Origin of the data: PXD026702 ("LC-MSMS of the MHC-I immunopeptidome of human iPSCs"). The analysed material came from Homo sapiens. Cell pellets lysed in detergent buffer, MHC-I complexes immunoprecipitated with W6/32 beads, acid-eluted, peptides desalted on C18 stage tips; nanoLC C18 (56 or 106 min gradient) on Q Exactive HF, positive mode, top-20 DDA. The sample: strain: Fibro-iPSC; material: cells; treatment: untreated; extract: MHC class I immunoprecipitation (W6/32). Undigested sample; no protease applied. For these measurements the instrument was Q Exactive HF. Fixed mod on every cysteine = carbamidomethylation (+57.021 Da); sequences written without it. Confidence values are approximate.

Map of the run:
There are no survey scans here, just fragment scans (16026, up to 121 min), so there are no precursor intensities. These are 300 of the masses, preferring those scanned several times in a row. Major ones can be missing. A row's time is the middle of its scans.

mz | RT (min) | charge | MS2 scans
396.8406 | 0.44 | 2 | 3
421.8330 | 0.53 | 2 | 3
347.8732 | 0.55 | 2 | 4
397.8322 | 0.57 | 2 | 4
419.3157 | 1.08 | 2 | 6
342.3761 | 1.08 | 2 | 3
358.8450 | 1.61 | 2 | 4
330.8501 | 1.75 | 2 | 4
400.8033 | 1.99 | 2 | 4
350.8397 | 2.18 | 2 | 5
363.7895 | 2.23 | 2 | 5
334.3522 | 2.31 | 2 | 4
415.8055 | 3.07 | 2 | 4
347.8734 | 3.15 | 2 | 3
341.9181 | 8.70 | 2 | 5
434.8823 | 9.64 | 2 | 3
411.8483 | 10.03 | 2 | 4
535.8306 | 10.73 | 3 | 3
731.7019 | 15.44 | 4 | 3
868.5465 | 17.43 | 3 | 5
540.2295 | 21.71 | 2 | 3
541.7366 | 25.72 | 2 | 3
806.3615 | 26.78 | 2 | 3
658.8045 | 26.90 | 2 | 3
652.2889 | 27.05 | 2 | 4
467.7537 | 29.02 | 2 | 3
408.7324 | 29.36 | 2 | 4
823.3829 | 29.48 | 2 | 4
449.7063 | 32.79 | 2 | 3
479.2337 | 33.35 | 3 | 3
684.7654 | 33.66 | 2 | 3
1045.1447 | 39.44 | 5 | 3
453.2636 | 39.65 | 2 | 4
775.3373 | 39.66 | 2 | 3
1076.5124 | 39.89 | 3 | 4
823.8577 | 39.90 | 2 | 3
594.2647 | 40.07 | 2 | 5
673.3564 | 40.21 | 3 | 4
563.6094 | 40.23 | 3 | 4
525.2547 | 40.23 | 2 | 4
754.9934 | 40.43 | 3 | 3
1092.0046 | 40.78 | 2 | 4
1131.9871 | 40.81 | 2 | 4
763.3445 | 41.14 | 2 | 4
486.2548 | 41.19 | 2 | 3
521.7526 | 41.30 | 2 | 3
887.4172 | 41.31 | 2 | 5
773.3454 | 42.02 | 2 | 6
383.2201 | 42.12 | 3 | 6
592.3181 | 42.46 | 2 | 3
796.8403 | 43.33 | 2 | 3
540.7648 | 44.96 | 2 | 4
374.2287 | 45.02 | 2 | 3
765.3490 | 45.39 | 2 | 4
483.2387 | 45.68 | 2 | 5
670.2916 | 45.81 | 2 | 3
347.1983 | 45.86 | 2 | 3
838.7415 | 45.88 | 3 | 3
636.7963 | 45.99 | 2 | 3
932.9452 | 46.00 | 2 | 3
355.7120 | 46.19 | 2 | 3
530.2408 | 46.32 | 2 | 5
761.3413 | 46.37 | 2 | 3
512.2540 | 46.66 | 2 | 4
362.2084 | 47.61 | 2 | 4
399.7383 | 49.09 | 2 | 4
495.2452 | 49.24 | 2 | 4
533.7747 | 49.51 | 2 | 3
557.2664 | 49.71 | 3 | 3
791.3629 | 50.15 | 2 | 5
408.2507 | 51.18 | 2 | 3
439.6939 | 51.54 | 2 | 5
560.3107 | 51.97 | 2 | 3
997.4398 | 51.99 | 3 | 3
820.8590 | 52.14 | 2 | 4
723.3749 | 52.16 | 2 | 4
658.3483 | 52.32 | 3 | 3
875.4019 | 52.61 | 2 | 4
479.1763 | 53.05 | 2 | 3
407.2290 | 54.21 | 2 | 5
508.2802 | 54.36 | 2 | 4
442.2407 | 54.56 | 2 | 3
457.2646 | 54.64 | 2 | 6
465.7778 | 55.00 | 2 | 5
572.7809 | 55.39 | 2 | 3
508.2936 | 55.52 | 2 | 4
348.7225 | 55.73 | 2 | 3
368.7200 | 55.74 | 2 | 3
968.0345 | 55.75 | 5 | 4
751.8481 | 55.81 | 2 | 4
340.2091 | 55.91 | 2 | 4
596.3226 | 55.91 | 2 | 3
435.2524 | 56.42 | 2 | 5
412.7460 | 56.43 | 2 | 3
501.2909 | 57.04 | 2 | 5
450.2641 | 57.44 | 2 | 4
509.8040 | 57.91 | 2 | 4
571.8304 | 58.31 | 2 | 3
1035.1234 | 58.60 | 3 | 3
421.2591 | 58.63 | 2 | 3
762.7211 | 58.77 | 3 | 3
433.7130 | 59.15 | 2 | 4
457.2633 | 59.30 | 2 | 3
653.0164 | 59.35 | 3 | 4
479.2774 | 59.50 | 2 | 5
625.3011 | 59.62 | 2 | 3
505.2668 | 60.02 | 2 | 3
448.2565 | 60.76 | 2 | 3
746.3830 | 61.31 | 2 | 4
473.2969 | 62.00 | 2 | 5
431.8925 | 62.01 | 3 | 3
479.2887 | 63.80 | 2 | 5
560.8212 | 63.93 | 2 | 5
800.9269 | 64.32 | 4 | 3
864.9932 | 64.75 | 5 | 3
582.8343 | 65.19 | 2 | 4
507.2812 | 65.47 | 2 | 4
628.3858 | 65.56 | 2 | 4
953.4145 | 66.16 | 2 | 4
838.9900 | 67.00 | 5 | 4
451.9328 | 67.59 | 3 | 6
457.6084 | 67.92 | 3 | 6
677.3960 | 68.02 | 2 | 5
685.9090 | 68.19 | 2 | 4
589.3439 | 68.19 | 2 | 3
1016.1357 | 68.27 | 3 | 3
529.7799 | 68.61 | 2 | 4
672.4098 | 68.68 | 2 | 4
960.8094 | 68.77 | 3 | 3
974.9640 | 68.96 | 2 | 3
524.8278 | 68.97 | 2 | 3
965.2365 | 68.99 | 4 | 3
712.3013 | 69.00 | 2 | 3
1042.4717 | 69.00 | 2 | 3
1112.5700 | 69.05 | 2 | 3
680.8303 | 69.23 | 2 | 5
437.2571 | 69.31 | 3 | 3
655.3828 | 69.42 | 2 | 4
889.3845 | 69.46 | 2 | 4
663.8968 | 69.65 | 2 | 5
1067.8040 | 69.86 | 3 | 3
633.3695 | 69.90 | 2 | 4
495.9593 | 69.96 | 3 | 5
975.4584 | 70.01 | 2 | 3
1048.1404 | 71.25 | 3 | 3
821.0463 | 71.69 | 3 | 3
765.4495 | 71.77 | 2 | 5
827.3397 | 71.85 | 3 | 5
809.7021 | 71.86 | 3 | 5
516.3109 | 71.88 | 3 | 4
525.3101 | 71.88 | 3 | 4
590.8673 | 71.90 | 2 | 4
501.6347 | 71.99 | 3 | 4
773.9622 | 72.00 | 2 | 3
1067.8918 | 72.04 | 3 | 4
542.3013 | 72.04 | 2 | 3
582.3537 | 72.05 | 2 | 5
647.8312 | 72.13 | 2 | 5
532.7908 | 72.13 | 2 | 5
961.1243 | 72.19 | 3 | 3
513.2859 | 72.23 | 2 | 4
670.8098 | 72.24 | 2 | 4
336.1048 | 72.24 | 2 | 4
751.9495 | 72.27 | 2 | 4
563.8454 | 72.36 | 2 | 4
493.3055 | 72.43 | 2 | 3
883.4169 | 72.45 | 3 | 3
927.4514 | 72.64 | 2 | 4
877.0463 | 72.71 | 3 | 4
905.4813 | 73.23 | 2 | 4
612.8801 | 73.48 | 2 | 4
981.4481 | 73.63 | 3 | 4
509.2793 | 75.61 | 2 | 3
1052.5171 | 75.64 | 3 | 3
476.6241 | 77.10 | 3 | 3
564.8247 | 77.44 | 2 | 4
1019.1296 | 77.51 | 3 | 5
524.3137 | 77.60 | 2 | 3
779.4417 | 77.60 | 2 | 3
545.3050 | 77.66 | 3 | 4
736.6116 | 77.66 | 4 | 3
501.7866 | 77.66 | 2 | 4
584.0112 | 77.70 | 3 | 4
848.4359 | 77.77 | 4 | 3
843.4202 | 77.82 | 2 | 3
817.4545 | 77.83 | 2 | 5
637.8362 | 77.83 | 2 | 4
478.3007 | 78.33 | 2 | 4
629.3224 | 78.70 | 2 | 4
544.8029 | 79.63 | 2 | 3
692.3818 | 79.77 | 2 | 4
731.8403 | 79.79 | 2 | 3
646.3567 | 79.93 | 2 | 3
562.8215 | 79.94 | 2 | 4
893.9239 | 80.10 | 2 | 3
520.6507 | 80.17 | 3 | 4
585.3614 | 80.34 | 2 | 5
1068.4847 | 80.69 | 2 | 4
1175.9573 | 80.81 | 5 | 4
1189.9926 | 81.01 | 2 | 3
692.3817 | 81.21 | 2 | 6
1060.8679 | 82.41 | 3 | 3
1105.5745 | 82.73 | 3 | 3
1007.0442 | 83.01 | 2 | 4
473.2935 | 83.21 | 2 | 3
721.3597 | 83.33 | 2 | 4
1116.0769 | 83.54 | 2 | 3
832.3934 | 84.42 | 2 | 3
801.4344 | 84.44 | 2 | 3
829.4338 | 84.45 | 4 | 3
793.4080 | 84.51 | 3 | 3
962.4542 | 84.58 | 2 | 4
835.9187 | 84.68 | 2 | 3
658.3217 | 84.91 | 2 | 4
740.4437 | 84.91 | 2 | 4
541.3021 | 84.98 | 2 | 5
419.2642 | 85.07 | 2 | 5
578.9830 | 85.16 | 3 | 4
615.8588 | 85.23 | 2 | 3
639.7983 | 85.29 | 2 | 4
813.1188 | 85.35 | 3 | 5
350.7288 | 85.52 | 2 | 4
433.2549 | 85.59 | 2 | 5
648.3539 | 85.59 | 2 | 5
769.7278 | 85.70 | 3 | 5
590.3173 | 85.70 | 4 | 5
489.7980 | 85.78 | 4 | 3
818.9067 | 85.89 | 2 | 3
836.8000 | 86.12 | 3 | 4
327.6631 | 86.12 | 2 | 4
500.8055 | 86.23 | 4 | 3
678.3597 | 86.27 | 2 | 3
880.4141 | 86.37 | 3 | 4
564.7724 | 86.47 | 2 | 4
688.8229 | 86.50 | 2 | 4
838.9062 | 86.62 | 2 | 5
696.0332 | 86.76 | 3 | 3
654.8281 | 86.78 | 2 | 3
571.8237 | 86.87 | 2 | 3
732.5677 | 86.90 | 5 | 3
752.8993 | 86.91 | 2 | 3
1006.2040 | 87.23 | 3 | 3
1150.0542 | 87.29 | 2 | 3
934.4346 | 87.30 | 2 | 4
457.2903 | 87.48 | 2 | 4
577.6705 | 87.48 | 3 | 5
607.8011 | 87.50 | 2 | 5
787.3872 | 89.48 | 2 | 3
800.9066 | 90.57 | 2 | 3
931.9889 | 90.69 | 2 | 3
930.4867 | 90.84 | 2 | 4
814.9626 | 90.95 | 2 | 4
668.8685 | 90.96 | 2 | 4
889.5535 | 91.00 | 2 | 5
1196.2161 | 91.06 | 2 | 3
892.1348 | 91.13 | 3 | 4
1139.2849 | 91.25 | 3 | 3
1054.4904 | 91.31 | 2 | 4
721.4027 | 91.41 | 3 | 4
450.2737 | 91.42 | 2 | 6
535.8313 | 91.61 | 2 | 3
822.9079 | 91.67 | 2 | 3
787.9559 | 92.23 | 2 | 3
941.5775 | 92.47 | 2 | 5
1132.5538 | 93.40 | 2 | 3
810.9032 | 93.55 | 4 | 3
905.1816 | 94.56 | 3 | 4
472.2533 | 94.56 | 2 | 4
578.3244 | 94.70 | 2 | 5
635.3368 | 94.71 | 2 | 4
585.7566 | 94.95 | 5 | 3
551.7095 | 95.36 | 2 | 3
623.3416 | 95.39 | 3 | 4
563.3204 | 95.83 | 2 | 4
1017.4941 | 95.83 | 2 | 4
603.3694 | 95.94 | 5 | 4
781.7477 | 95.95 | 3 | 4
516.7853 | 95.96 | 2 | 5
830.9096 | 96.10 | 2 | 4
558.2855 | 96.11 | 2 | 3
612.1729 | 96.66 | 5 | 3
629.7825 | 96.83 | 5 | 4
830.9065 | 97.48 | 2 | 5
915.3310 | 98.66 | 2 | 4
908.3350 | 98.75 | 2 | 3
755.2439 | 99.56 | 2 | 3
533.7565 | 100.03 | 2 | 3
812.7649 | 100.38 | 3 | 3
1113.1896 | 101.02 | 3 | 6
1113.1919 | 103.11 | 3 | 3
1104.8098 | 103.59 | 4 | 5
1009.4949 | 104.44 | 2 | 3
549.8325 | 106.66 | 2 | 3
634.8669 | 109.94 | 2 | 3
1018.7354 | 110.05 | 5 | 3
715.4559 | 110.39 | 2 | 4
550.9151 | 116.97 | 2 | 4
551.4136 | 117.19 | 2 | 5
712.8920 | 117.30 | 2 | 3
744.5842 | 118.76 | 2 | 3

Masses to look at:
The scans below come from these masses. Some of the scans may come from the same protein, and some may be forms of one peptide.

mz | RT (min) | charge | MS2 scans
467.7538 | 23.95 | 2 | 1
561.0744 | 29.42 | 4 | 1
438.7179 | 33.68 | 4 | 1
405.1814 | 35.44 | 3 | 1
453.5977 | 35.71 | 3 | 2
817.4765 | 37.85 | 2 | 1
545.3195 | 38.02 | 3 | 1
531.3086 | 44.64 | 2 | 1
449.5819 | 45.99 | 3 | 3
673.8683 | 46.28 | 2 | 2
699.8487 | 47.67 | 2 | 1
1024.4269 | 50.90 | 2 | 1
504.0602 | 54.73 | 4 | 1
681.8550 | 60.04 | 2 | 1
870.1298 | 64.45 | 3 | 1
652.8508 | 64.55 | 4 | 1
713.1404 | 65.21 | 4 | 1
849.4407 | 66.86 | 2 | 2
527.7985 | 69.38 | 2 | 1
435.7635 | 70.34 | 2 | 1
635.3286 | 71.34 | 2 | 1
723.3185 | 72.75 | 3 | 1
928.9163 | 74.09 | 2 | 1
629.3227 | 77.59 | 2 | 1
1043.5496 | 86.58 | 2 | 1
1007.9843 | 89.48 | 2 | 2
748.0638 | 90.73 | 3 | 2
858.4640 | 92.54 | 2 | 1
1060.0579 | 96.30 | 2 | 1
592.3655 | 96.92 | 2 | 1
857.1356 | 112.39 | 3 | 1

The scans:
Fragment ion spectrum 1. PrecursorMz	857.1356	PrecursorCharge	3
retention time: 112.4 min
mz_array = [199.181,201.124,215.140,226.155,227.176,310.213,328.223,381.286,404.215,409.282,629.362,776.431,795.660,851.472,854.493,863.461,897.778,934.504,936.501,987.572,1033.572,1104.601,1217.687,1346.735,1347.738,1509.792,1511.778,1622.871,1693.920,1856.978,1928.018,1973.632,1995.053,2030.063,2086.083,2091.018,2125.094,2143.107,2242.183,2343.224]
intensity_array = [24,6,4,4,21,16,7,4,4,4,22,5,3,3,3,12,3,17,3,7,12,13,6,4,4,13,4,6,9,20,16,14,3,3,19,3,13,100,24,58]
Plausible peptides:
- ILTVGGTAYAIYELAVASFPKKQE (99%)
Annotation: 199.181 = a2 | 201.124 = int TV | 215.140 = int LT | 226.155 = int PK | 227.176 = b2 | 310.213 = b3-H2O | 328.223 = b3 | 404.215 = y3 | 409.282 = b4-H2O | 629.362 = y5 | 776.431 = y6 | 863.461 = y7 | 934.504 = y8 | 1033.572 = y9 | 1104.601 = y10 | 1217.687 = y11 | 1346.735 = y12 | 1347.738 = y12 isotope | 1509.792 = y13 | 1622.871 = y14 | 1693.920 = y15 | 1856.978 = y16 | 1928.018 = y17 | 2086.083 = y19 | 2125.094 = y20-H2O | 2143.107 = y20 | 2242.183 = y21 | 2343.224 = y22

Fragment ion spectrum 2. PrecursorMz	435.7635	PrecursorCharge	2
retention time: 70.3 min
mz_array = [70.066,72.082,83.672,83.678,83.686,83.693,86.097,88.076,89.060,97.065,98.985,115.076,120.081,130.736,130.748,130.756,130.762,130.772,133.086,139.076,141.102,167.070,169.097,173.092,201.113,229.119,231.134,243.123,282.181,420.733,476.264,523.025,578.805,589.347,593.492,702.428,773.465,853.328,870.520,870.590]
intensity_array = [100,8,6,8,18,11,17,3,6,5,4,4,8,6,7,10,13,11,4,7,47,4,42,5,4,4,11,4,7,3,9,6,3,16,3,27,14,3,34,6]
Plausible peptides:
- PALLRFGP (99%)
Annotation: 70.066 = immonium P | 86.097 = immonium L/I | 120.081 = immonium F | 141.102 = a2 | 169.097 = b2 | 173.092 = y2 | 282.181 = b3 | 476.264 = y4 | 589.347 = y5 | 702.428 = y6 | 773.465 = y7 | 870.520 = prec

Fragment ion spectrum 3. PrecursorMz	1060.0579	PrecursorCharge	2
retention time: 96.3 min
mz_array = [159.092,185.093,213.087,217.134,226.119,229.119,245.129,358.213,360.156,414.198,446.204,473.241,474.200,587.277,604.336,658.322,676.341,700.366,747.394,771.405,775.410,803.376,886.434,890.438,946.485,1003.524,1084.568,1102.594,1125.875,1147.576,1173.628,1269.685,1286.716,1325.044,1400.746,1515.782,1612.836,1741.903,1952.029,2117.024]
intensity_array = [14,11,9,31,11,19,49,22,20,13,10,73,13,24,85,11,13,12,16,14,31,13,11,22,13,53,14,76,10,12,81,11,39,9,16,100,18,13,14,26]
Plausible peptides:
- AAFNSGKVDIVAINDPFIDL (99%)
Annotation: 185.093 = int DP-CO | 213.087 = int DP | 217.134 = int PF-CO | 229.119 = y2-H2O | 245.129 = int PF | 358.213 = int PFI | 360.156 = int DPF | 414.198 = int AIND | 473.241 = int DPFI | 474.200 = b5-NH3 | 604.336 = y5 | 676.341 = b7 | 775.410 = b8 | 890.438 = b9 | 946.485 = y8 | 1003.524 = b10 | 1102.594 = b11 | 1173.628 = b12 | 1269.685 = b13-NH3 | 1286.716 = b13 | 1400.746 = b14 | 1515.782 = b15 | 1612.836 = b16 | 1741.903 = b17-H2O

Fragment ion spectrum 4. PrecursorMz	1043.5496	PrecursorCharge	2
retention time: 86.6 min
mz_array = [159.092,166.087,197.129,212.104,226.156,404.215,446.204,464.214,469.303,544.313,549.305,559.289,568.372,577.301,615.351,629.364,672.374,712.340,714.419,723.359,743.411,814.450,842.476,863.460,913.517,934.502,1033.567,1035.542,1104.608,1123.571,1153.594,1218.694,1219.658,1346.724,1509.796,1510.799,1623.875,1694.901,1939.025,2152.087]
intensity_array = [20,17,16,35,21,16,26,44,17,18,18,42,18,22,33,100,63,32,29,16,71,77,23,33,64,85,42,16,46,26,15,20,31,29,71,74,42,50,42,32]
Against scan 1, this peptide measures about 483.30 Da lighter. Recurring here: scan 1's y3, y5, y7, y8, y9, y10, y12 and y13.
Plausible peptides:
- GTAYAIYELAVASFPKKQE (99%)
Annotation: 212.104 = b3-H2O | 226.156 = int PK | 404.215 = y3 | 446.204 = b5-H2O | 464.214 = b5 | 549.305 = a6 | 559.289 = b6-H2O | 577.301 = b6 | 629.364 = y5 | 863.460 = y7 | 934.502 = y8 | 1033.567 = y9 | 1104.608 = y10 | 1346.724 = y12 | 1509.796 = y13 | 1510.799 = y13 isotope | 1939.025 = b18

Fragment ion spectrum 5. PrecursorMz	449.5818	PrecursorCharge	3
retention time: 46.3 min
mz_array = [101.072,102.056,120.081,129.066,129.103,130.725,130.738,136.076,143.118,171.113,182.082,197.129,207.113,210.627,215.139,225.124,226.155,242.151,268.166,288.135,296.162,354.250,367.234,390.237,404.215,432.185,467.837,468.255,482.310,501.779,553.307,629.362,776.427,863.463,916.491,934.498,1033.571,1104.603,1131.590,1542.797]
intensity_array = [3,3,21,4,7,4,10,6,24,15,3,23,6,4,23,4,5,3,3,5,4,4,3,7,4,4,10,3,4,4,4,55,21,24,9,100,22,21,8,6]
Compared with scan 4, the neutral mass is about 739.36 Da lighter. The peaks in common include that scan's y3, y5, y7, y8, y9 and y10.
Plausible peptides:
- ELAVASFPKKQE (99%)
Annotation: 101.072 = immonium Q | 102.056 = a1 | 120.081 = immonium F | 143.118 = int AV-CO | 171.113 = int AV | 215.139 = a2 | 225.124 = b2-H2O | 226.155 = int PK | 242.151 = int AVA | 296.162 = b3-H2O | 354.250 = int PKK | 404.215 = y3 | 482.310 = int PKKQ | 553.307 = b6-H2O | 629.362 = y5 | 776.427 = y6 | 863.463 = y7 | 916.491 = y8-H2O | 934.498 = y8 | 1033.571 = y9 | 1104.603 = y10

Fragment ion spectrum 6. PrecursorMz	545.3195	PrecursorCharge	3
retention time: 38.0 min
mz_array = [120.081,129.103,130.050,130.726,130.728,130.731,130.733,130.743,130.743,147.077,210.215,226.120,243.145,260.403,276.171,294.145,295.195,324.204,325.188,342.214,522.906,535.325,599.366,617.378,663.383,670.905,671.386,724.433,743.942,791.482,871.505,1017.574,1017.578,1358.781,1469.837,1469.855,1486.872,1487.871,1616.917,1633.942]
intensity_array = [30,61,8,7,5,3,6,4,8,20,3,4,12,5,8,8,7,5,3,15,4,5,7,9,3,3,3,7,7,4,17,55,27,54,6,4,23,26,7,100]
Plausible peptides:
- FKNKVPEKQKLFQ (99%)
Annotation: 120.081 = immonium F | 130.050 = y1-NH3 | 147.077 = y1 | 243.145 = int KN | 276.171 = b2 | 294.145 = y2 | 342.214 = int NKV | 535.325 = y4 | 599.366 = b5-H2O | 617.378 = b5 | 663.383 = y5 | 670.905 = b11++ | 671.386 = y11-NH3++ | 724.433 = int PEKQKL | 743.942 = y12++ | 791.482 = y6 | 1017.574 = y8 | 1358.781 = y11 | 1469.855 = b12-H2O | 1486.872 = y12 | 1487.871 = b12 | 1633.942 = prec

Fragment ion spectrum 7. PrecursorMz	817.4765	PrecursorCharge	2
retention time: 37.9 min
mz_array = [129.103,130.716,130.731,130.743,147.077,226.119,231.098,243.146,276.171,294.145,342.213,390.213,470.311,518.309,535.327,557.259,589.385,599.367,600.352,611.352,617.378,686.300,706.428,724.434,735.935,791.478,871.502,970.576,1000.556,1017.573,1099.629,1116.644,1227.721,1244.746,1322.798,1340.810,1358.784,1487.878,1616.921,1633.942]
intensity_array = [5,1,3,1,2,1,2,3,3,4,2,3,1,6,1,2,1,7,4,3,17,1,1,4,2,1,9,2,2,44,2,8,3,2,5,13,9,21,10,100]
The same neutral mass as scan 6, at another charge and at about the same time. Shared peaks include scan 6's b5, b12, y1, y2, y4, y6, y8 and y11.
Plausible peptides:
- FKNKVPEKQKLFQ (99%)
Annotation: 147.077 = y1 | 243.146 = int KN | 276.171 = b2 | 294.145 = y2 | 342.213 = int NKV | 390.213 = b3 | 470.311 = int KNKV | 518.309 = b4 | 535.327 = y4 | 589.385 = a5 | 599.367 = b5-H2O | 600.352 = b5-NH3 | 611.352 = int PEKQK | 617.378 = b5 | 724.434 = int PEKQKL | 735.935 = b12-NH3++ | 791.478 = y6 | 1000.556 = y8-NH3 | 1017.573 = y8 | 1099.629 = b9 | 1116.644 = y9 | 1227.721 = b10 | 1244.746 = y10 | 1322.798 = b11-H2O | 1340.810 = b11 | 1358.784 = y11 | 1487.878 = b12 | 1633.942 = prec

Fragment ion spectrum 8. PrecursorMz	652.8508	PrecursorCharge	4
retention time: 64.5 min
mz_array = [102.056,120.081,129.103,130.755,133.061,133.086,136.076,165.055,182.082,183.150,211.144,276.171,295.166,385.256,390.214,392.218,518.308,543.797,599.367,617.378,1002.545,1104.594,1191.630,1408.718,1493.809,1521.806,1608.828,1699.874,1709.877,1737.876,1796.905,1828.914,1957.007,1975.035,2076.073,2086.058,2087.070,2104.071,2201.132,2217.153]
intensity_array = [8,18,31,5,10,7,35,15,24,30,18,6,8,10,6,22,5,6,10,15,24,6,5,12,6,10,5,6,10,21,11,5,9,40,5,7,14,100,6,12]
Against scan 7, the neutral mass is about 974.44 Da heavier. Shared peaks include scan 7's b2, b3, b4 and b5.
Plausible peptides:
- FKNKVPEKQKLFQEDDEIPLY (90%)
Annotation: 102.056 = immonium E | 120.081 = immonium F | 136.076 = immonium Y | 182.082 = y1 | 183.150 = int IP-CO | 211.144 = int IP | 276.171 = b2 | 295.166 = y2 | 385.256 = int KQK | 390.214 = b3 | 392.218 = y3 | 518.308 = b4 | 599.367 = b5-H2O | 617.378 = b5 | 1957.007 = b16-H2O | 1975.035 = b16 | 2076.073 = a17 | 2086.058 = b17-H2O | 2087.070 = b17-H2O isotope | 2104.071 = b17 | 2217.153 = b18

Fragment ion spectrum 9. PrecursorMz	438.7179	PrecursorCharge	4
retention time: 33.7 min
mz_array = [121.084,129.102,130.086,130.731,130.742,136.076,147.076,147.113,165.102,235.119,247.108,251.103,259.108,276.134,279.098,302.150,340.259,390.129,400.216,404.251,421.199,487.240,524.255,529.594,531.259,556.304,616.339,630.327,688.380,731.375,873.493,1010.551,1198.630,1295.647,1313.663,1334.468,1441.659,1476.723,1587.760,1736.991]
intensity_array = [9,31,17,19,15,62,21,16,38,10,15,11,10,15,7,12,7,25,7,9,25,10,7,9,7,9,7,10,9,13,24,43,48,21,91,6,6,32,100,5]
Plausible peptides:
- FQYDSTHGKFHGTVK (99%)
Annotation: 129.102 = y1-H2O | 130.086 = y1-NH3 | 136.076 = immonium Y | 147.113 = y1 | 251.103 = int YD-CO | 259.108 = b2-NH3 | 276.134 = b2 | 279.098 = int YD | 400.216 = y11+++ | 404.251 = y4 | 556.304 = y10++ | 688.380 = y6 | 873.493 = y8 | 1010.551 = y9 | 1198.630 = y11 | 1295.647 = y12-H2O | 1313.663 = y12 | 1476.723 = y13

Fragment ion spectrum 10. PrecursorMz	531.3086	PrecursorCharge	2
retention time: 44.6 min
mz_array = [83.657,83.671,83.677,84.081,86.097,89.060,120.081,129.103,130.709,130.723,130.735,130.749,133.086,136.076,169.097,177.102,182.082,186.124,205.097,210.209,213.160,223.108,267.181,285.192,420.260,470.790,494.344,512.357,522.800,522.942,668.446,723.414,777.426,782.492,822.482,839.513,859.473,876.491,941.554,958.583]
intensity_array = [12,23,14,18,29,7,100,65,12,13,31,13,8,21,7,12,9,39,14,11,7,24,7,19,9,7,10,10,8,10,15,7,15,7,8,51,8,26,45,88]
Plausible peptides:
- GKVKVGVNGFG (99%)
Annotation: 84.081 = immonium K-NH3 | 120.081 = immonium F | 169.097 = b2-NH3 | 186.124 = b2 | 205.097 = y2-H2O | 223.108 = y2 | 267.181 = b3-H2O | 285.192 = b3 | 420.260 = b9++ | 494.344 = b5-H2O | 512.357 = b5 | 522.800 = prec-NH3++ | 668.446 = b7 | 777.426 = y8 | 782.492 = b8 | 822.482 = b9-NH3 | 839.513 = b9 | 859.473 = y9-NH3 | 876.491 = y9

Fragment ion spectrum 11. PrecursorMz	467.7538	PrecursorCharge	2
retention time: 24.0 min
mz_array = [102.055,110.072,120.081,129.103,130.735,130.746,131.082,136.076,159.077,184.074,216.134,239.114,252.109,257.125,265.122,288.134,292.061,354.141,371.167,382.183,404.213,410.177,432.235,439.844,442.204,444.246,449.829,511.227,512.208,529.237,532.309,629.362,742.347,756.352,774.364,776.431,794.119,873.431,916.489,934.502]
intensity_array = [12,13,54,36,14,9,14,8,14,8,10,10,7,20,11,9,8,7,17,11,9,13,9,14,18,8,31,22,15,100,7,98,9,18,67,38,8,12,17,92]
Against scan 5, the neutral mass is about 412.23 Da lighter. Shared peaks include scan 5's y3, y5 and y6.
Plausible peptides:
- ASFPKKQE (99%)
Annotation: 102.055 = immonium E | 120.081 = immonium F | 131.082 = a2 | 159.077 = b2 | 288.134 = b3-H2O | 404.213 = y3 | 432.235 = y7++ | 532.309 = y4 | 629.362 = y5 | 776.431 = y6 | 934.502 = prec
Another precursor seems to contribute: SKIDSEGGVSANHT (3+), giving 216.134 = b2 | 257.125 = y2 | 371.167 = y3 | 442.204 = y4 | 444.246 = b4 | 529.237 = y5 | 742.347 = y8 | 774.364 = b8 | 873.431 = b9

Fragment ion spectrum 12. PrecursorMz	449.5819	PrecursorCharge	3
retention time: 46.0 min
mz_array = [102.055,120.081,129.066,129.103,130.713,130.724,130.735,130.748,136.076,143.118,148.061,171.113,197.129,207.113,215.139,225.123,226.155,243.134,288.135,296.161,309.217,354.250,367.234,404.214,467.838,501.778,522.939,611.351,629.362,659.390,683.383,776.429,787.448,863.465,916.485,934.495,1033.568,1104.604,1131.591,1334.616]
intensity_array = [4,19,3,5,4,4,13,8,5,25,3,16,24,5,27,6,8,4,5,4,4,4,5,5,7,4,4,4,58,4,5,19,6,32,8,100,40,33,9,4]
Same precursor as scan 5 and at about the same time. Recurring here: scan 5's y3, y5, y6, y7, y8, y9 and y10.
Plausible peptides:
- ELAVASFPKKQE (99%)
Annotation: 102.055 = a1 | 120.081 = immonium F | 143.118 = int AV-CO | 148.061 = y1 | 171.113 = int AV | 215.139 = a2 | 225.123 = b2-H2O | 226.155 = int PK | 243.134 = b2 | 296.161 = b3-H2O | 354.250 = int PKK | 404.214 = y3 | 611.351 = y5-H2O | 629.362 = y5 | 776.429 = y6 | 863.465 = y7 | 916.485 = y8-H2O | 934.495 = y8 | 1033.568 = y9 | 1104.604 = y10

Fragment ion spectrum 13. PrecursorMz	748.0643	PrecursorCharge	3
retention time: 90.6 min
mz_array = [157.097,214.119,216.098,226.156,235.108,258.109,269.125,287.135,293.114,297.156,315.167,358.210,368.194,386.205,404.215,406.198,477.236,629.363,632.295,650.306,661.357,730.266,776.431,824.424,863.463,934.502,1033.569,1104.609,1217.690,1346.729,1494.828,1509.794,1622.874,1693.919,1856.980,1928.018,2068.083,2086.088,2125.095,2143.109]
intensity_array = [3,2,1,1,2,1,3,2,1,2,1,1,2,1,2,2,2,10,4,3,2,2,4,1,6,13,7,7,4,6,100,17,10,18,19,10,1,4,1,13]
Against scan 4, this peptide measures about 156.09 Da heavier. Recurring here: that scan's y3, y5, y7, y8, y9, y10, y12 and y13.
Plausible peptides:
- VGGTAYAIYELAVASFPKKQE (99%)
Annotation: 157.097 = b2 | 214.119 = b3 | 216.098 = int GGT | 226.156 = int PK | 235.108 = int AY | 258.109 = y2-H2O | 287.135 = int GGTA | 293.114 = int YE | 297.156 = b4-H2O | 315.167 = b4 | 358.210 = a5 | 368.194 = b5-H2O | 386.205 = b5 | 404.215 = y3 | 406.198 = int IYE | 477.236 = int AIYE | 629.363 = y5 | 776.431 = y6 | 863.463 = y7 | 934.502 = y8 | 1033.569 = y9 | 1104.609 = y10 | 1217.690 = y11 | 1346.729 = y12 | 1509.794 = y13 | 1622.874 = y14 | 1693.919 = y15 | 1856.980 = y16 | 1928.018 = y17 | 2068.083 = y19-H2O | 2086.088 = y19 | 2125.095 = y20-H2O | 2143.109 = y20

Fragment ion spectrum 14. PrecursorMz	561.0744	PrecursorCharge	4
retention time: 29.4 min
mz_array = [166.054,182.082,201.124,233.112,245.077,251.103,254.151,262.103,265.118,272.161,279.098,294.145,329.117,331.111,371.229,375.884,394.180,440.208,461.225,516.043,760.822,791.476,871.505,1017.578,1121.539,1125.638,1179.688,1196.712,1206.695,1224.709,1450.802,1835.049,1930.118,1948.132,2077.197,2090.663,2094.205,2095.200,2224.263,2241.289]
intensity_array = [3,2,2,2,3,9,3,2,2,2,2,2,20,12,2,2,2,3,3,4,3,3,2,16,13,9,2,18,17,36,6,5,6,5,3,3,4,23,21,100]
Compared with scan 7, this peptide measures about 607.33 Da heavier. Shared peaks include that scan's y2, y6 and y8. Moved by the same mass: that scan's b4 to 1125.638 (b9 here), b5 to 1224.709 (b10 here), b10 to 1835.049 (b15 here), b11 to 1948.132 (b16 here), b12 to 2095.200 (b17 here).
Plausible peptides:
- ASRRHFKNKVPEKQKLFQ (90%)
Annotation: 294.145 = y2 | 375.884 = b9+++ | 791.476 = y6 | 1017.578 = y8 | 1125.638 = b9 | 1196.712 = a10 | 1206.695 = b10-H2O | 1224.709 = b10 | 1450.802 = b12 | 1835.049 = b15 | 1930.118 = b16-H2O | 1948.132 = b16 | 2077.197 = b17-H2O | 2095.200 = b17

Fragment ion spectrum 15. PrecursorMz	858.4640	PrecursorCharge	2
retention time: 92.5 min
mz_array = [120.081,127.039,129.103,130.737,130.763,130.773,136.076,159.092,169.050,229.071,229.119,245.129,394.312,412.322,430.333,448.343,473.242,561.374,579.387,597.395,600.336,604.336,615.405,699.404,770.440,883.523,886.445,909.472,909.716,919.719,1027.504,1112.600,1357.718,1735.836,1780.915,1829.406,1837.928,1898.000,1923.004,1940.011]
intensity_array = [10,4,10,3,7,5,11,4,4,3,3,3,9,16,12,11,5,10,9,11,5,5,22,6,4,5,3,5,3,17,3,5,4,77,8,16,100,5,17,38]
Against scan 3, this peptide measures about 403.19 Da lighter. Shared peaks include scan 3's y5. Moved by the same mass: scan 3's b10 to 600.336 (b6 here), b11 to 699.404 (b7 here), b12 to 770.440 (b8 here), b13 to 883.523 (b9 here), b15 to 1112.600 (b11 here).
Plausible peptides:
- SGKVDIVAINDPFIDL (90%)
Annotation: 120.081 = immonium F | 229.119 = y2-H2O | 600.336 = b6 | 604.336 = y5 | 699.404 = b7 | 770.440 = b8 | 883.523 = b9 | 1112.600 = b11

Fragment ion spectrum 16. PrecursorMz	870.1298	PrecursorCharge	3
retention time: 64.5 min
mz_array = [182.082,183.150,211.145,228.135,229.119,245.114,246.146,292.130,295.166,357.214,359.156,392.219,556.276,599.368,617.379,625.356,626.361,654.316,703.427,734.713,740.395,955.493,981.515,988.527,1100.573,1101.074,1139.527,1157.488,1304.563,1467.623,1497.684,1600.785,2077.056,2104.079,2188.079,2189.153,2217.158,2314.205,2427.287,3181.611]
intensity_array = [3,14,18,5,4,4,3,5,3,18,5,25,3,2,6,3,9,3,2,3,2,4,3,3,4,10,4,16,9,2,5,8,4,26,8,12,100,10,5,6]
The same neutral mass as scan 8, in a different charge state and at about the same time. The peaks in common include scan 8's b5, b17, b18, y1, y2 and y3.
Plausible peptides:
- FKNKVPEKQKLFQEDDEIPLY (90%)
Annotation: 182.082 = y1 | 183.150 = int IP-CO | 211.145 = int IP | 295.166 = y2 | 392.219 = y3 | 599.368 = b5-H2O | 617.379 = b5 | 740.395 = y18+++ | 1100.573 = b18-NH3++ | 1101.074 = y18-H2O++ | 2104.079 = b17 | 2189.153 = a18 | 2217.158 = b18 | 2314.205 = b19 | 2427.287 = b20

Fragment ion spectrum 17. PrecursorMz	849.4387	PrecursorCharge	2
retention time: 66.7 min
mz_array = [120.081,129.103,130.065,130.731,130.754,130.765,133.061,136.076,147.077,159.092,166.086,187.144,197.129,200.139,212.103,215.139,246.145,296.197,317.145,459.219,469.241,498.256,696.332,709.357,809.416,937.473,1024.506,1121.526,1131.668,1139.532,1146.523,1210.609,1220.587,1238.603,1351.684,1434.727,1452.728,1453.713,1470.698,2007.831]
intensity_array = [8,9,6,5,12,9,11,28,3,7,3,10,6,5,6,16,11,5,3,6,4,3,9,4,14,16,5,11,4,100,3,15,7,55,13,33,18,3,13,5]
Plausible peptides:
- TQLSHEIQSDVLTIN (95%)
Annotation: 133.061 = y1 | 187.144 = int LT-CO | 197.129 = int LT-H2O | 212.103 = b2-H2O | 215.139 = int LT | 246.145 = y2 | 469.241 = b8++ | 696.332 = b6 | 809.416 = b7 | 937.473 = b8 | 1024.506 = b9 | 1121.526 = b10-H2O | 1139.532 = b10 | 1210.609 = a11 | 1220.587 = b11-H2O | 1238.603 = b11 | 1351.684 = b12 | 1434.727 = b13-H2O | 1452.728 = b13

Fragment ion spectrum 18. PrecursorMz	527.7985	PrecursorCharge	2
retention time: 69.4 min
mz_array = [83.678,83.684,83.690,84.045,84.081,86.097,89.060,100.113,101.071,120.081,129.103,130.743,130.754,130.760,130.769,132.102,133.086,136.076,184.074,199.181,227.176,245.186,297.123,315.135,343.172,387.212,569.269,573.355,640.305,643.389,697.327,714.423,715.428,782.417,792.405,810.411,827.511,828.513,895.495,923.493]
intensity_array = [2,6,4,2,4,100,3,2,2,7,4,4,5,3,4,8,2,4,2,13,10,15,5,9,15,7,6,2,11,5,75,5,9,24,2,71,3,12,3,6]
Plausible peptides:
- RADPEAGLLL (99%)
Annotation: 84.045 = immonium E-H2O | 86.097 = immonium L/I | 132.102 = y1 | 227.176 = y2-H2O | 245.186 = y2 | 343.172 = b3 | 569.269 = b5 | 640.305 = b6 | 697.327 = b7 | 782.417 = a8 | 792.405 = b8-H2O | 810.411 = b8 | 895.495 = a9 | 923.493 = b9

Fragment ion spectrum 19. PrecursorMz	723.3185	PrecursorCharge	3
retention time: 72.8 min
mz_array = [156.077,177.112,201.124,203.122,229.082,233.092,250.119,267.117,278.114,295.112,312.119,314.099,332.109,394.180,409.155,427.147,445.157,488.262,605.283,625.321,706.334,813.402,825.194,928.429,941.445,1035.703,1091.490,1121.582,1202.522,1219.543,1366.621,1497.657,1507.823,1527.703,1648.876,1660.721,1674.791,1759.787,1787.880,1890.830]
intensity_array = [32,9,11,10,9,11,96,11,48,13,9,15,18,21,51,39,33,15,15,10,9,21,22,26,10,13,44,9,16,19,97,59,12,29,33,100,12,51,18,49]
Plausible peptides:
- NYMVYMFQYDSTHGKFH (99%)
Annotation: 156.077 = y1 | 250.119 = a2 | 267.117 = int YM-CO | 278.114 = b2 | 295.112 = int YM | 394.180 = int YMV | 409.155 = b3 | 488.262 = y4 | 625.321 = y5 | 813.402 = y7 | 928.429 = y8 | 1091.490 = y9 | 1202.522 = y10-NH3 | 1219.543 = y10 | 1366.621 = y11 | 1497.657 = y12 | 1660.721 = y13 | 1759.787 = y14 | 1890.830 = y15

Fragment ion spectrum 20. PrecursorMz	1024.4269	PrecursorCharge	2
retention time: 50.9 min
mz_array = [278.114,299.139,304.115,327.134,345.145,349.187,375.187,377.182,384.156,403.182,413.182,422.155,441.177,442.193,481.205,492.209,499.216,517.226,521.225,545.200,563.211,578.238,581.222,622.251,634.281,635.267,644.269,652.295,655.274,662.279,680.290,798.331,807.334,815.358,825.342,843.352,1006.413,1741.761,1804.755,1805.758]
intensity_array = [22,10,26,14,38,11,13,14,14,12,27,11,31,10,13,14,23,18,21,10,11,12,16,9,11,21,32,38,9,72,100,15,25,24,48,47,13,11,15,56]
Plausible peptides: unknown

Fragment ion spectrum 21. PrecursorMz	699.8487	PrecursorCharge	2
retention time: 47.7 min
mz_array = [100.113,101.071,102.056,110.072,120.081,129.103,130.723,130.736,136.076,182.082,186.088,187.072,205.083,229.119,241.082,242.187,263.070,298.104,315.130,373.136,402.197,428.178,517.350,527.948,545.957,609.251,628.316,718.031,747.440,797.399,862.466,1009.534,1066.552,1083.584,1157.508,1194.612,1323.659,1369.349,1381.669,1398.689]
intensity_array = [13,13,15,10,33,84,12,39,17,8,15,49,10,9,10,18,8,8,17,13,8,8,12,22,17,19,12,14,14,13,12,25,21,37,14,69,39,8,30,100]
Plausible peptides:
- LKKFTEDFGQEG (99%)
Annotation: 101.071 = immonium Q | 102.056 = immonium E | 120.081 = immonium F | 187.072 = y2-H2O | 205.083 = y2 | 242.187 = b2 | 315.130 = y3-H2O | 373.136 = y4-NH3 | 517.350 = b4 | 747.440 = b6 | 862.466 = b7 | 1009.534 = b8 | 1066.552 = b9 | 1157.508 = y10 | 1194.612 = b10 | 1323.659 = b11 | 1398.689 = prec

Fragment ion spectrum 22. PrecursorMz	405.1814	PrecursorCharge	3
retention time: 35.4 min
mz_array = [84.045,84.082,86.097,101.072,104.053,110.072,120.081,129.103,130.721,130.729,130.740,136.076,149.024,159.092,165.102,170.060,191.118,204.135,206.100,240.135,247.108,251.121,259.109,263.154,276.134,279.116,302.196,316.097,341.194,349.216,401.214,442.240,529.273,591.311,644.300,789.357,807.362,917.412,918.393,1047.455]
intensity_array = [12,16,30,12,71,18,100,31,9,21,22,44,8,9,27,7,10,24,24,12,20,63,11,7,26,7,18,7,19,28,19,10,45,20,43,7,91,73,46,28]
Plausible peptides:
- MFQYDSTHGK (99%)
Annotation: 84.045 = immonium Q-NH3 | 84.082 = immonium K-NH3 | 101.072 = immonium Q | 104.053 = immonium M | 110.072 = immonium H | 120.081 = immonium F | 129.103 = y1-H2O | 136.076 = immonium Y | 204.135 = y2 | 251.121 = a2 | 276.134 = int FQ | 279.116 = b2 | 341.194 = y3 | 442.240 = y4 | 529.273 = y5 | 644.300 = y6 | 789.357 = y7-H2O | 807.362 = y7 | 917.412 = y8-H2O | 918.393 = y8-NH3

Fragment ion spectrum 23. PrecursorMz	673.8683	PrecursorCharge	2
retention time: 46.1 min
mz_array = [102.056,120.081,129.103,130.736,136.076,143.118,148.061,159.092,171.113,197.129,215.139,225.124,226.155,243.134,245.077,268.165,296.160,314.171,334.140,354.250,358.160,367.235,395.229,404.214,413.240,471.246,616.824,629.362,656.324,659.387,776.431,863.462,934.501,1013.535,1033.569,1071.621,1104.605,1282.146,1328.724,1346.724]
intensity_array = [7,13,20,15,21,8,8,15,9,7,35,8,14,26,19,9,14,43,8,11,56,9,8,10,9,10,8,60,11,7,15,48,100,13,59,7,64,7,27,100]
Same neutral mass as scan 5, at another charge and at about the same time. The peaks in common include that scan's y3, y5, y6, y7, y8, y9 and y10.
Plausible peptides:
- ELAVASFPKKQE (99%)
Annotation: 102.056 = a1 | 120.081 = immonium F | 143.118 = int AV-CO | 148.061 = y1 | 171.113 = int AV | 215.139 = a2 | 225.124 = b2-H2O | 226.155 = int PK | 243.134 = b2 | 296.160 = b3-H2O | 314.171 = b3 | 354.250 = int PKK | 395.229 = b4-H2O | 404.214 = y3 | 413.240 = b4 | 629.362 = y5 | 776.431 = y6 | 863.462 = y7 | 934.501 = y8 | 1033.569 = y9 | 1071.621 = b10 | 1104.605 = y10 | 1346.724 = prec

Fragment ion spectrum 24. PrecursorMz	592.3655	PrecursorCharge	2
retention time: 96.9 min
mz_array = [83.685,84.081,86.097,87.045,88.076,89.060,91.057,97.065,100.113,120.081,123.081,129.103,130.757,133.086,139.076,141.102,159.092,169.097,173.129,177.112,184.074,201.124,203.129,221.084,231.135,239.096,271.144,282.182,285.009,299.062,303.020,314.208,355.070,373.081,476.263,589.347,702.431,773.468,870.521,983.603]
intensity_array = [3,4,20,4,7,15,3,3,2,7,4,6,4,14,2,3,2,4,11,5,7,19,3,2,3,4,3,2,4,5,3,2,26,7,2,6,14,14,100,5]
Against scan 2, the neutral mass is about 313.20 Da heavier. Shared peaks include that scan's y4, y5, y6 and y7.
Plausible peptides:
- SLLPALLRFGP (99%)
Annotation: 86.097 = immonium L/I | 120.081 = immonium F | 141.102 = int PA-CO | 169.097 = int PA | 173.129 = a2 | 201.124 = b2 | 282.182 = int LPA | 314.208 = b3 | 476.263 = y4 | 589.347 = y5 | 702.431 = y6 | 773.468 = y7 | 870.521 = y8 | 983.603 = y9

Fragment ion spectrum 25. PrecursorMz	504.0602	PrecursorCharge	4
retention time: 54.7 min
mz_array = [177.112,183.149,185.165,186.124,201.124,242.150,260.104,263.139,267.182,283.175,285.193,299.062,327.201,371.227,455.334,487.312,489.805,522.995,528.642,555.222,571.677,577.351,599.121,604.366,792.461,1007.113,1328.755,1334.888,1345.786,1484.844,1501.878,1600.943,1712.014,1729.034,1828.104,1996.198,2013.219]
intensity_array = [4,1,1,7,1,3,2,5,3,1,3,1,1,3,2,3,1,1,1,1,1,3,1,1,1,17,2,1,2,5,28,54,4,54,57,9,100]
Against scan 10, the neutral mass is about 951.61 Da heavier. Shared peaks include that scan's b2 and b3. Shifted by that mass: that scan's y8 to 1729.034 (y16 here), y9 to 1828.104 (y17 here).
Plausible peptides:
- GKVKVGVNGFGRIGRLVTR (90%)
Annotation: 186.124 = b2 | 201.124 = int VT | 267.182 = b3-H2O | 285.193 = b3 | 455.334 = int KVKV | 489.805 = y18++++ | 792.461 = y15-NH3++ | 1007.113 = prec++ | 1328.755 = y12-NH3 | 1345.786 = y12 | 1484.844 = y14-NH3 | 1501.878 = y14 | 1600.943 = y15 | 1712.014 = y16-NH3 | 1729.034 = y16 | 1828.104 = y17 | 2013.219 = prec

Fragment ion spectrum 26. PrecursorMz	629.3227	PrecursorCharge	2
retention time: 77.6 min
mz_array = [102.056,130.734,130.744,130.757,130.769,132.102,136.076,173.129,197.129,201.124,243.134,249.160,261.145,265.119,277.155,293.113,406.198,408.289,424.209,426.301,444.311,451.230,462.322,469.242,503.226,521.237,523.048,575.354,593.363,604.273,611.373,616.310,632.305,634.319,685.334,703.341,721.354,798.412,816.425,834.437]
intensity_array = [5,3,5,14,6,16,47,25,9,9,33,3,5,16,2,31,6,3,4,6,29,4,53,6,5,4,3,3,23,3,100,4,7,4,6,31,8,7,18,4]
Plausible peptides:
- TVGGTAYAIYEL (90%)
Annotation: 102.056 = immonium E | 132.102 = y1 | 136.076 = immonium Y | 173.129 = a2 | 201.124 = b2 | 243.134 = y2-H2O | 261.145 = y2 | 406.198 = y3-H2O | 424.209 = y3 | 469.242 = b6-H2O | 632.305 = b7-H2O | 703.341 = b8-H2O | 721.354 = b8 | 816.425 = b9-H2O | 834.437 = b9

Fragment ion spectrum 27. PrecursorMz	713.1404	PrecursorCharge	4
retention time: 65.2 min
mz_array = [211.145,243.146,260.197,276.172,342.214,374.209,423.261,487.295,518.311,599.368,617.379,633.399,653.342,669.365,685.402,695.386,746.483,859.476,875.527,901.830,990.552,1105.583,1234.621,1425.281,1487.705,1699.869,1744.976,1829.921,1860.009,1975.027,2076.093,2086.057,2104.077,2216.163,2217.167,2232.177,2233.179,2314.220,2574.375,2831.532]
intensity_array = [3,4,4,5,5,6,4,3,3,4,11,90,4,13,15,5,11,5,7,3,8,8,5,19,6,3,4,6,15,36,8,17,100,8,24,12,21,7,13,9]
Against scan 8, this peptide measures about 241.16 Da heavier. The peaks in common include scan 8's b2, b4, b5, b16, b17 and b18.
Plausible peptides:
- FKNKVPEKQKLFQEDDEIPLYLK (99%)
Annotation: 211.145 = int IP | 243.146 = int KN | 260.197 = y2 | 276.172 = b2 | 342.214 = int NKV | 374.209 = int PLY | 423.261 = y3 | 487.295 = int IPLY | 518.311 = b4 | 599.368 = b5-H2O | 617.379 = b5 | 633.399 = y5 | 746.483 = y6 | 875.527 = y7 | 901.830 = b22+++ | 990.552 = y8 | 1105.583 = y9 | 1234.621 = y10 | 1425.281 = prec++ | 1744.976 = b14 | 1860.009 = b15 | 1975.027 = b16 | 2076.093 = a17 | 2086.057 = b17-H2O | 2104.077 = b17 | 2216.163 = y18-NH3 | 2217.167 = b18 | 2233.179 = y18 | 2314.220 = b19 | 2574.375 = y21

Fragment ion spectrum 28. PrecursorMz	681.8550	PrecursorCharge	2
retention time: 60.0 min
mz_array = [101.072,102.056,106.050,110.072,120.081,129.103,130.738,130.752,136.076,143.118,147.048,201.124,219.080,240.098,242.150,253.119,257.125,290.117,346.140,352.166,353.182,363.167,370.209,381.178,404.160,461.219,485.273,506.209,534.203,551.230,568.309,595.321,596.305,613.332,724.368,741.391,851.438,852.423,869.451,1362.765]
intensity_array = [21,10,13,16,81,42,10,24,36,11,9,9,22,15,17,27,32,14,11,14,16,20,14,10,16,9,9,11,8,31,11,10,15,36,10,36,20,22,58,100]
Plausible peptides:
- QQISGVQQIQFS (99%)
Annotation: 101.072 = a1 | 106.050 = y1 | 120.081 = immonium F | 201.124 = int IS | 240.098 = b2-NH3 | 242.150 = int QI | 253.119 = y2 | 257.125 = b2 | 353.182 = b3-NH3 | 363.167 = y3-H2O | 370.209 = b3 | 381.178 = y3 | 595.321 = b6-H2O | 596.305 = b6-NH3 | 613.332 = b6 | 724.368 = b7-NH3 | 741.391 = b7 | 851.438 = b8-H2O | 852.423 = b8-NH3 | 869.451 = b8

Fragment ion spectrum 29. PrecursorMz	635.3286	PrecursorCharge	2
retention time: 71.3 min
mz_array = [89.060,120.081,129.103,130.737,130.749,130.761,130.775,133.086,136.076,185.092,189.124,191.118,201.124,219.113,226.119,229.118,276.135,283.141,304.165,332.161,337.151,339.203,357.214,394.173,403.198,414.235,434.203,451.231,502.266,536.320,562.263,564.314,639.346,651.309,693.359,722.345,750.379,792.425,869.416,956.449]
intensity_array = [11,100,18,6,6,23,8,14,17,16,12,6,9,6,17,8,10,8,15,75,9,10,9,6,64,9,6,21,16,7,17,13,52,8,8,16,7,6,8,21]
Plausible peptides:
- (ac)-AAFAVEPQGPALG (99%)
Annotation: 120.081 = immonium F | 185.092 = b2 | 189.124 = y2 | 191.118 = int AF-CO | 201.124 = int VE-CO | 219.113 = int AF | 226.119 = int PQ | 229.118 = int VE | 283.141 = int PQG | 304.165 = a3 | 332.161 = b3 | 339.203 = y4-H2O | 357.214 = y4 | 403.198 = b4 | 414.235 = y5 | 451.231 = int PQGPA | 502.266 = b5 | 564.314 = int PQGPAL | 639.346 = y7 | 750.379 = y8-H2O

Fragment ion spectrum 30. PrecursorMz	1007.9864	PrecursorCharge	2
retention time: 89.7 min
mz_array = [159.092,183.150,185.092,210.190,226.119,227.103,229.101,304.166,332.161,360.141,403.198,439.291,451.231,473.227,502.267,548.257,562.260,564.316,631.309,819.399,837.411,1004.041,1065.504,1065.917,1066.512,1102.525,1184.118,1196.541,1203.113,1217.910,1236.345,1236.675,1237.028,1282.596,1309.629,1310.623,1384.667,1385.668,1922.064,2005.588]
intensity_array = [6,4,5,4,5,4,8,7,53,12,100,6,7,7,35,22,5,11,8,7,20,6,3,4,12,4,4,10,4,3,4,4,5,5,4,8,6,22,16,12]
Compared with scan 29, this peptide measures about 745.32 Da heavier. Shared peaks include scan 29's b2, b3, b4 and b5. Shifted by that mass: that scan's y4 to 1102.525 (y11 here), y7 to 1384.667 (y14 here).
Plausible peptides:
- (ac)-AAFAVEPQGPALGSEPMMLG (90%)
Annotation: 185.092 = b2 | 226.119 = int PQ | 227.103 = int EP | 229.101 = int PM | 304.166 = a3 | 332.161 = b3 | 360.141 = int PMM | 403.198 = b4 | 451.231 = int PQGPA | 473.227 = int PMML | 502.267 = b5 | 548.257 = y5 | 564.316 = int PQGPAL | 631.309 = b6 | 1102.525 = y11 | 1384.667 = y14

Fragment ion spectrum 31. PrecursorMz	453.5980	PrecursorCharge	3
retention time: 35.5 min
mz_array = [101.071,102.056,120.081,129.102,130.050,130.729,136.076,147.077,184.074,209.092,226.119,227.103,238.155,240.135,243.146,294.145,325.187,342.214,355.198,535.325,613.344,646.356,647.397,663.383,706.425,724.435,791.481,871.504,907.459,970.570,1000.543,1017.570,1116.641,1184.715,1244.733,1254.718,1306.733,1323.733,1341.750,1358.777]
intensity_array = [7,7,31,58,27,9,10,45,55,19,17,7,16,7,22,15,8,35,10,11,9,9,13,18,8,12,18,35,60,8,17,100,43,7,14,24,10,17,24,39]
Relative to scan 6, the neutral mass is about 275.16 Da lighter. Shared peaks include scan 6's y1, y2, y4, y5, y6 and y8. Shifted by that mass: scan 6's b5 to 342.214 (b3 here).
Plausible peptides:
- NKVPEKQKLFQ (99%)
Annotation: 101.071 = immonium Q | 102.056 = immonium E | 120.081 = immonium F | 130.050 = y1-NH3 | 147.077 = y1 | 209.092 = int PE-H2O | 226.119 = b2-NH3 | 227.103 = int PE | 243.146 = b2 | 294.145 = y2 | 325.187 = b3-NH3 | 342.214 = b3 | 355.198 = int PEK | 535.325 = y4 | 646.356 = y5-NH3 | 663.383 = y5 | 724.435 = int PEKQKL | 791.481 = y6 | 1000.543 = y8-NH3 | 1017.570 = y8 | 1116.641 = y9 | 1244.733 = y10 | 1358.777 = prec

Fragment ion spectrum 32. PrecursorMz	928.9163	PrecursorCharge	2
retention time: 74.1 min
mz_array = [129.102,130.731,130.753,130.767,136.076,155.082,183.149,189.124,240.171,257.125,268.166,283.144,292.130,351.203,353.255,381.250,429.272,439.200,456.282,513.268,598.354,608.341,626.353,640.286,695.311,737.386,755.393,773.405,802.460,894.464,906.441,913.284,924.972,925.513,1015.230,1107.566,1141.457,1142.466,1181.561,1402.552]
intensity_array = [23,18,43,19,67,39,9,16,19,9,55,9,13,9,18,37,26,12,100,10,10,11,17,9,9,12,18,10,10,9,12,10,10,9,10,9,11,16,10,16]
Plausible peptides:
- FYQQQEGMEMEPGLLG (90%)
Annotation: 136.076 = immonium Y | 189.124 = y2 | 268.166 = int PGL | 283.144 = a2 | 381.250 = int PGLL | 439.200 = b3 | 456.282 = y5 | 695.311 = b5 | 1141.457 = b9

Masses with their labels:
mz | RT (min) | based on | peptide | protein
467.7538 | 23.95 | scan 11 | ASFPKKQE | COX7A2
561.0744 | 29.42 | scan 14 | ASRRHFKNKVPEKQKLFQ | COX7A2
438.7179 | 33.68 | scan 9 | FQYDSTHGKFHGTVK | GAPDH
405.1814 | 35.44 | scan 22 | MFQYDSTHGK | GAPDH
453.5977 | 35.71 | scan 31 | NKVPEKQKLFQ | COX7A2 (or a close relative)
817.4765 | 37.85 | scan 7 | FKNKVPEKQKLFQ | COX7A2 (or a close relative)
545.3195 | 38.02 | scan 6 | FKNKVPEKQKLFQ | COX7A2 (or a close relative)
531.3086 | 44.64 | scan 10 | GKVKVGVNGFG | GAPDH
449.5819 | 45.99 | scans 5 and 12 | ELAVASFPKKQE | COX7A2
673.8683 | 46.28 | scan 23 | ELAVASFPKKQE | COX7A2
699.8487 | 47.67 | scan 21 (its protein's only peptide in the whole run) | LKKFTEDFGQEG | VPS4B (rests on one peptide)
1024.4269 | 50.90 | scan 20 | unlabelled | -
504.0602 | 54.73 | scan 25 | GKVKVGVNGFGRIGRLVTR | GAPDH
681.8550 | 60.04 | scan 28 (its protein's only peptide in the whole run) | QQISGVQQIQFS | NFYB (rests on one peptide)
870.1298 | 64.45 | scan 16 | FKNKVPEKQKLFQEDDEIPLY | COX7A2
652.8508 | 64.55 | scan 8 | FKNKVPEKQKLFQEDDEIPLY | COX7A2
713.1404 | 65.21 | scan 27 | FKNKVPEKQKLFQEDDEIPLYLK | COX7A2
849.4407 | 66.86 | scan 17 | TQLSHEIQSDVLTIN | POLR2C
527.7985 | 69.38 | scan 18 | RADPEAGLLL | DNA2
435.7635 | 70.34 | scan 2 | PALLRFGP | LY6E
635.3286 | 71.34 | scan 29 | (ac)-AAFAVEPQGPALG | NUP35
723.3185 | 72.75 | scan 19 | NYMVYMFQYDSTHGKFH | GAPDH
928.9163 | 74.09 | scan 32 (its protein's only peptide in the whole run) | FYQQQEGMEMEPGLLG | ZC3H4 (rests on one peptide)
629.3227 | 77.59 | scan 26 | TVGGTAYAIYEL | COX7A2
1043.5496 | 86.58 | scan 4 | GTAYAIYELAVASFPKKQE | COX7A2
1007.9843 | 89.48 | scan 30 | (ac)-AAFAVEPQGPALGSEPMMLG | NUP35
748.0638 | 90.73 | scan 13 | VGGTAYAIYELAVASFPKKQE | COX7A2
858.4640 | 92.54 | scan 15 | SGKVDIVAINDPFIDL | GAPDH
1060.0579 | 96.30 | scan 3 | AAFNSGKVDIVAINDPFIDL | GAPDH
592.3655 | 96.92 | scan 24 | SLLPALLRFGP | LY6E
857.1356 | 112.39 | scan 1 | ILTVGGTAYAIYELAVASFPKKQE | COX7A2

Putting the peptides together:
- Scans 1, 4, 5, 6, 7, 8, 11, 12, 13, 14, 16, 23, 26, 27 and 31: 11 peptides of Cytochrome c oxidase subunit 7A2, mitochondrial (COX7A2, P14406). These scans cover residues 19-46 and 60-83 of its 83 residues. 2 of the peptides could also come from a close relative.
- Scans 2 and 24: 2 peptides of Lymphocyte antigen 6E (LY6E, Q16553). These scans cover residues 121-131 of its 131 residues.
- Scans 3, 9, 10, 15, 19, 22 and 25: 7 peptides of Glyceraldehyde-3-phosphate dehydrogenase (GAPDH, P04406). These scans cover residues 2-61 of its 335 residues.
- Scans 29 and 30: 2 peptides of Nucleoporin NUP35 (NUP35, Q8NFH5). These scans cover residues 2-21 of its 326 residues.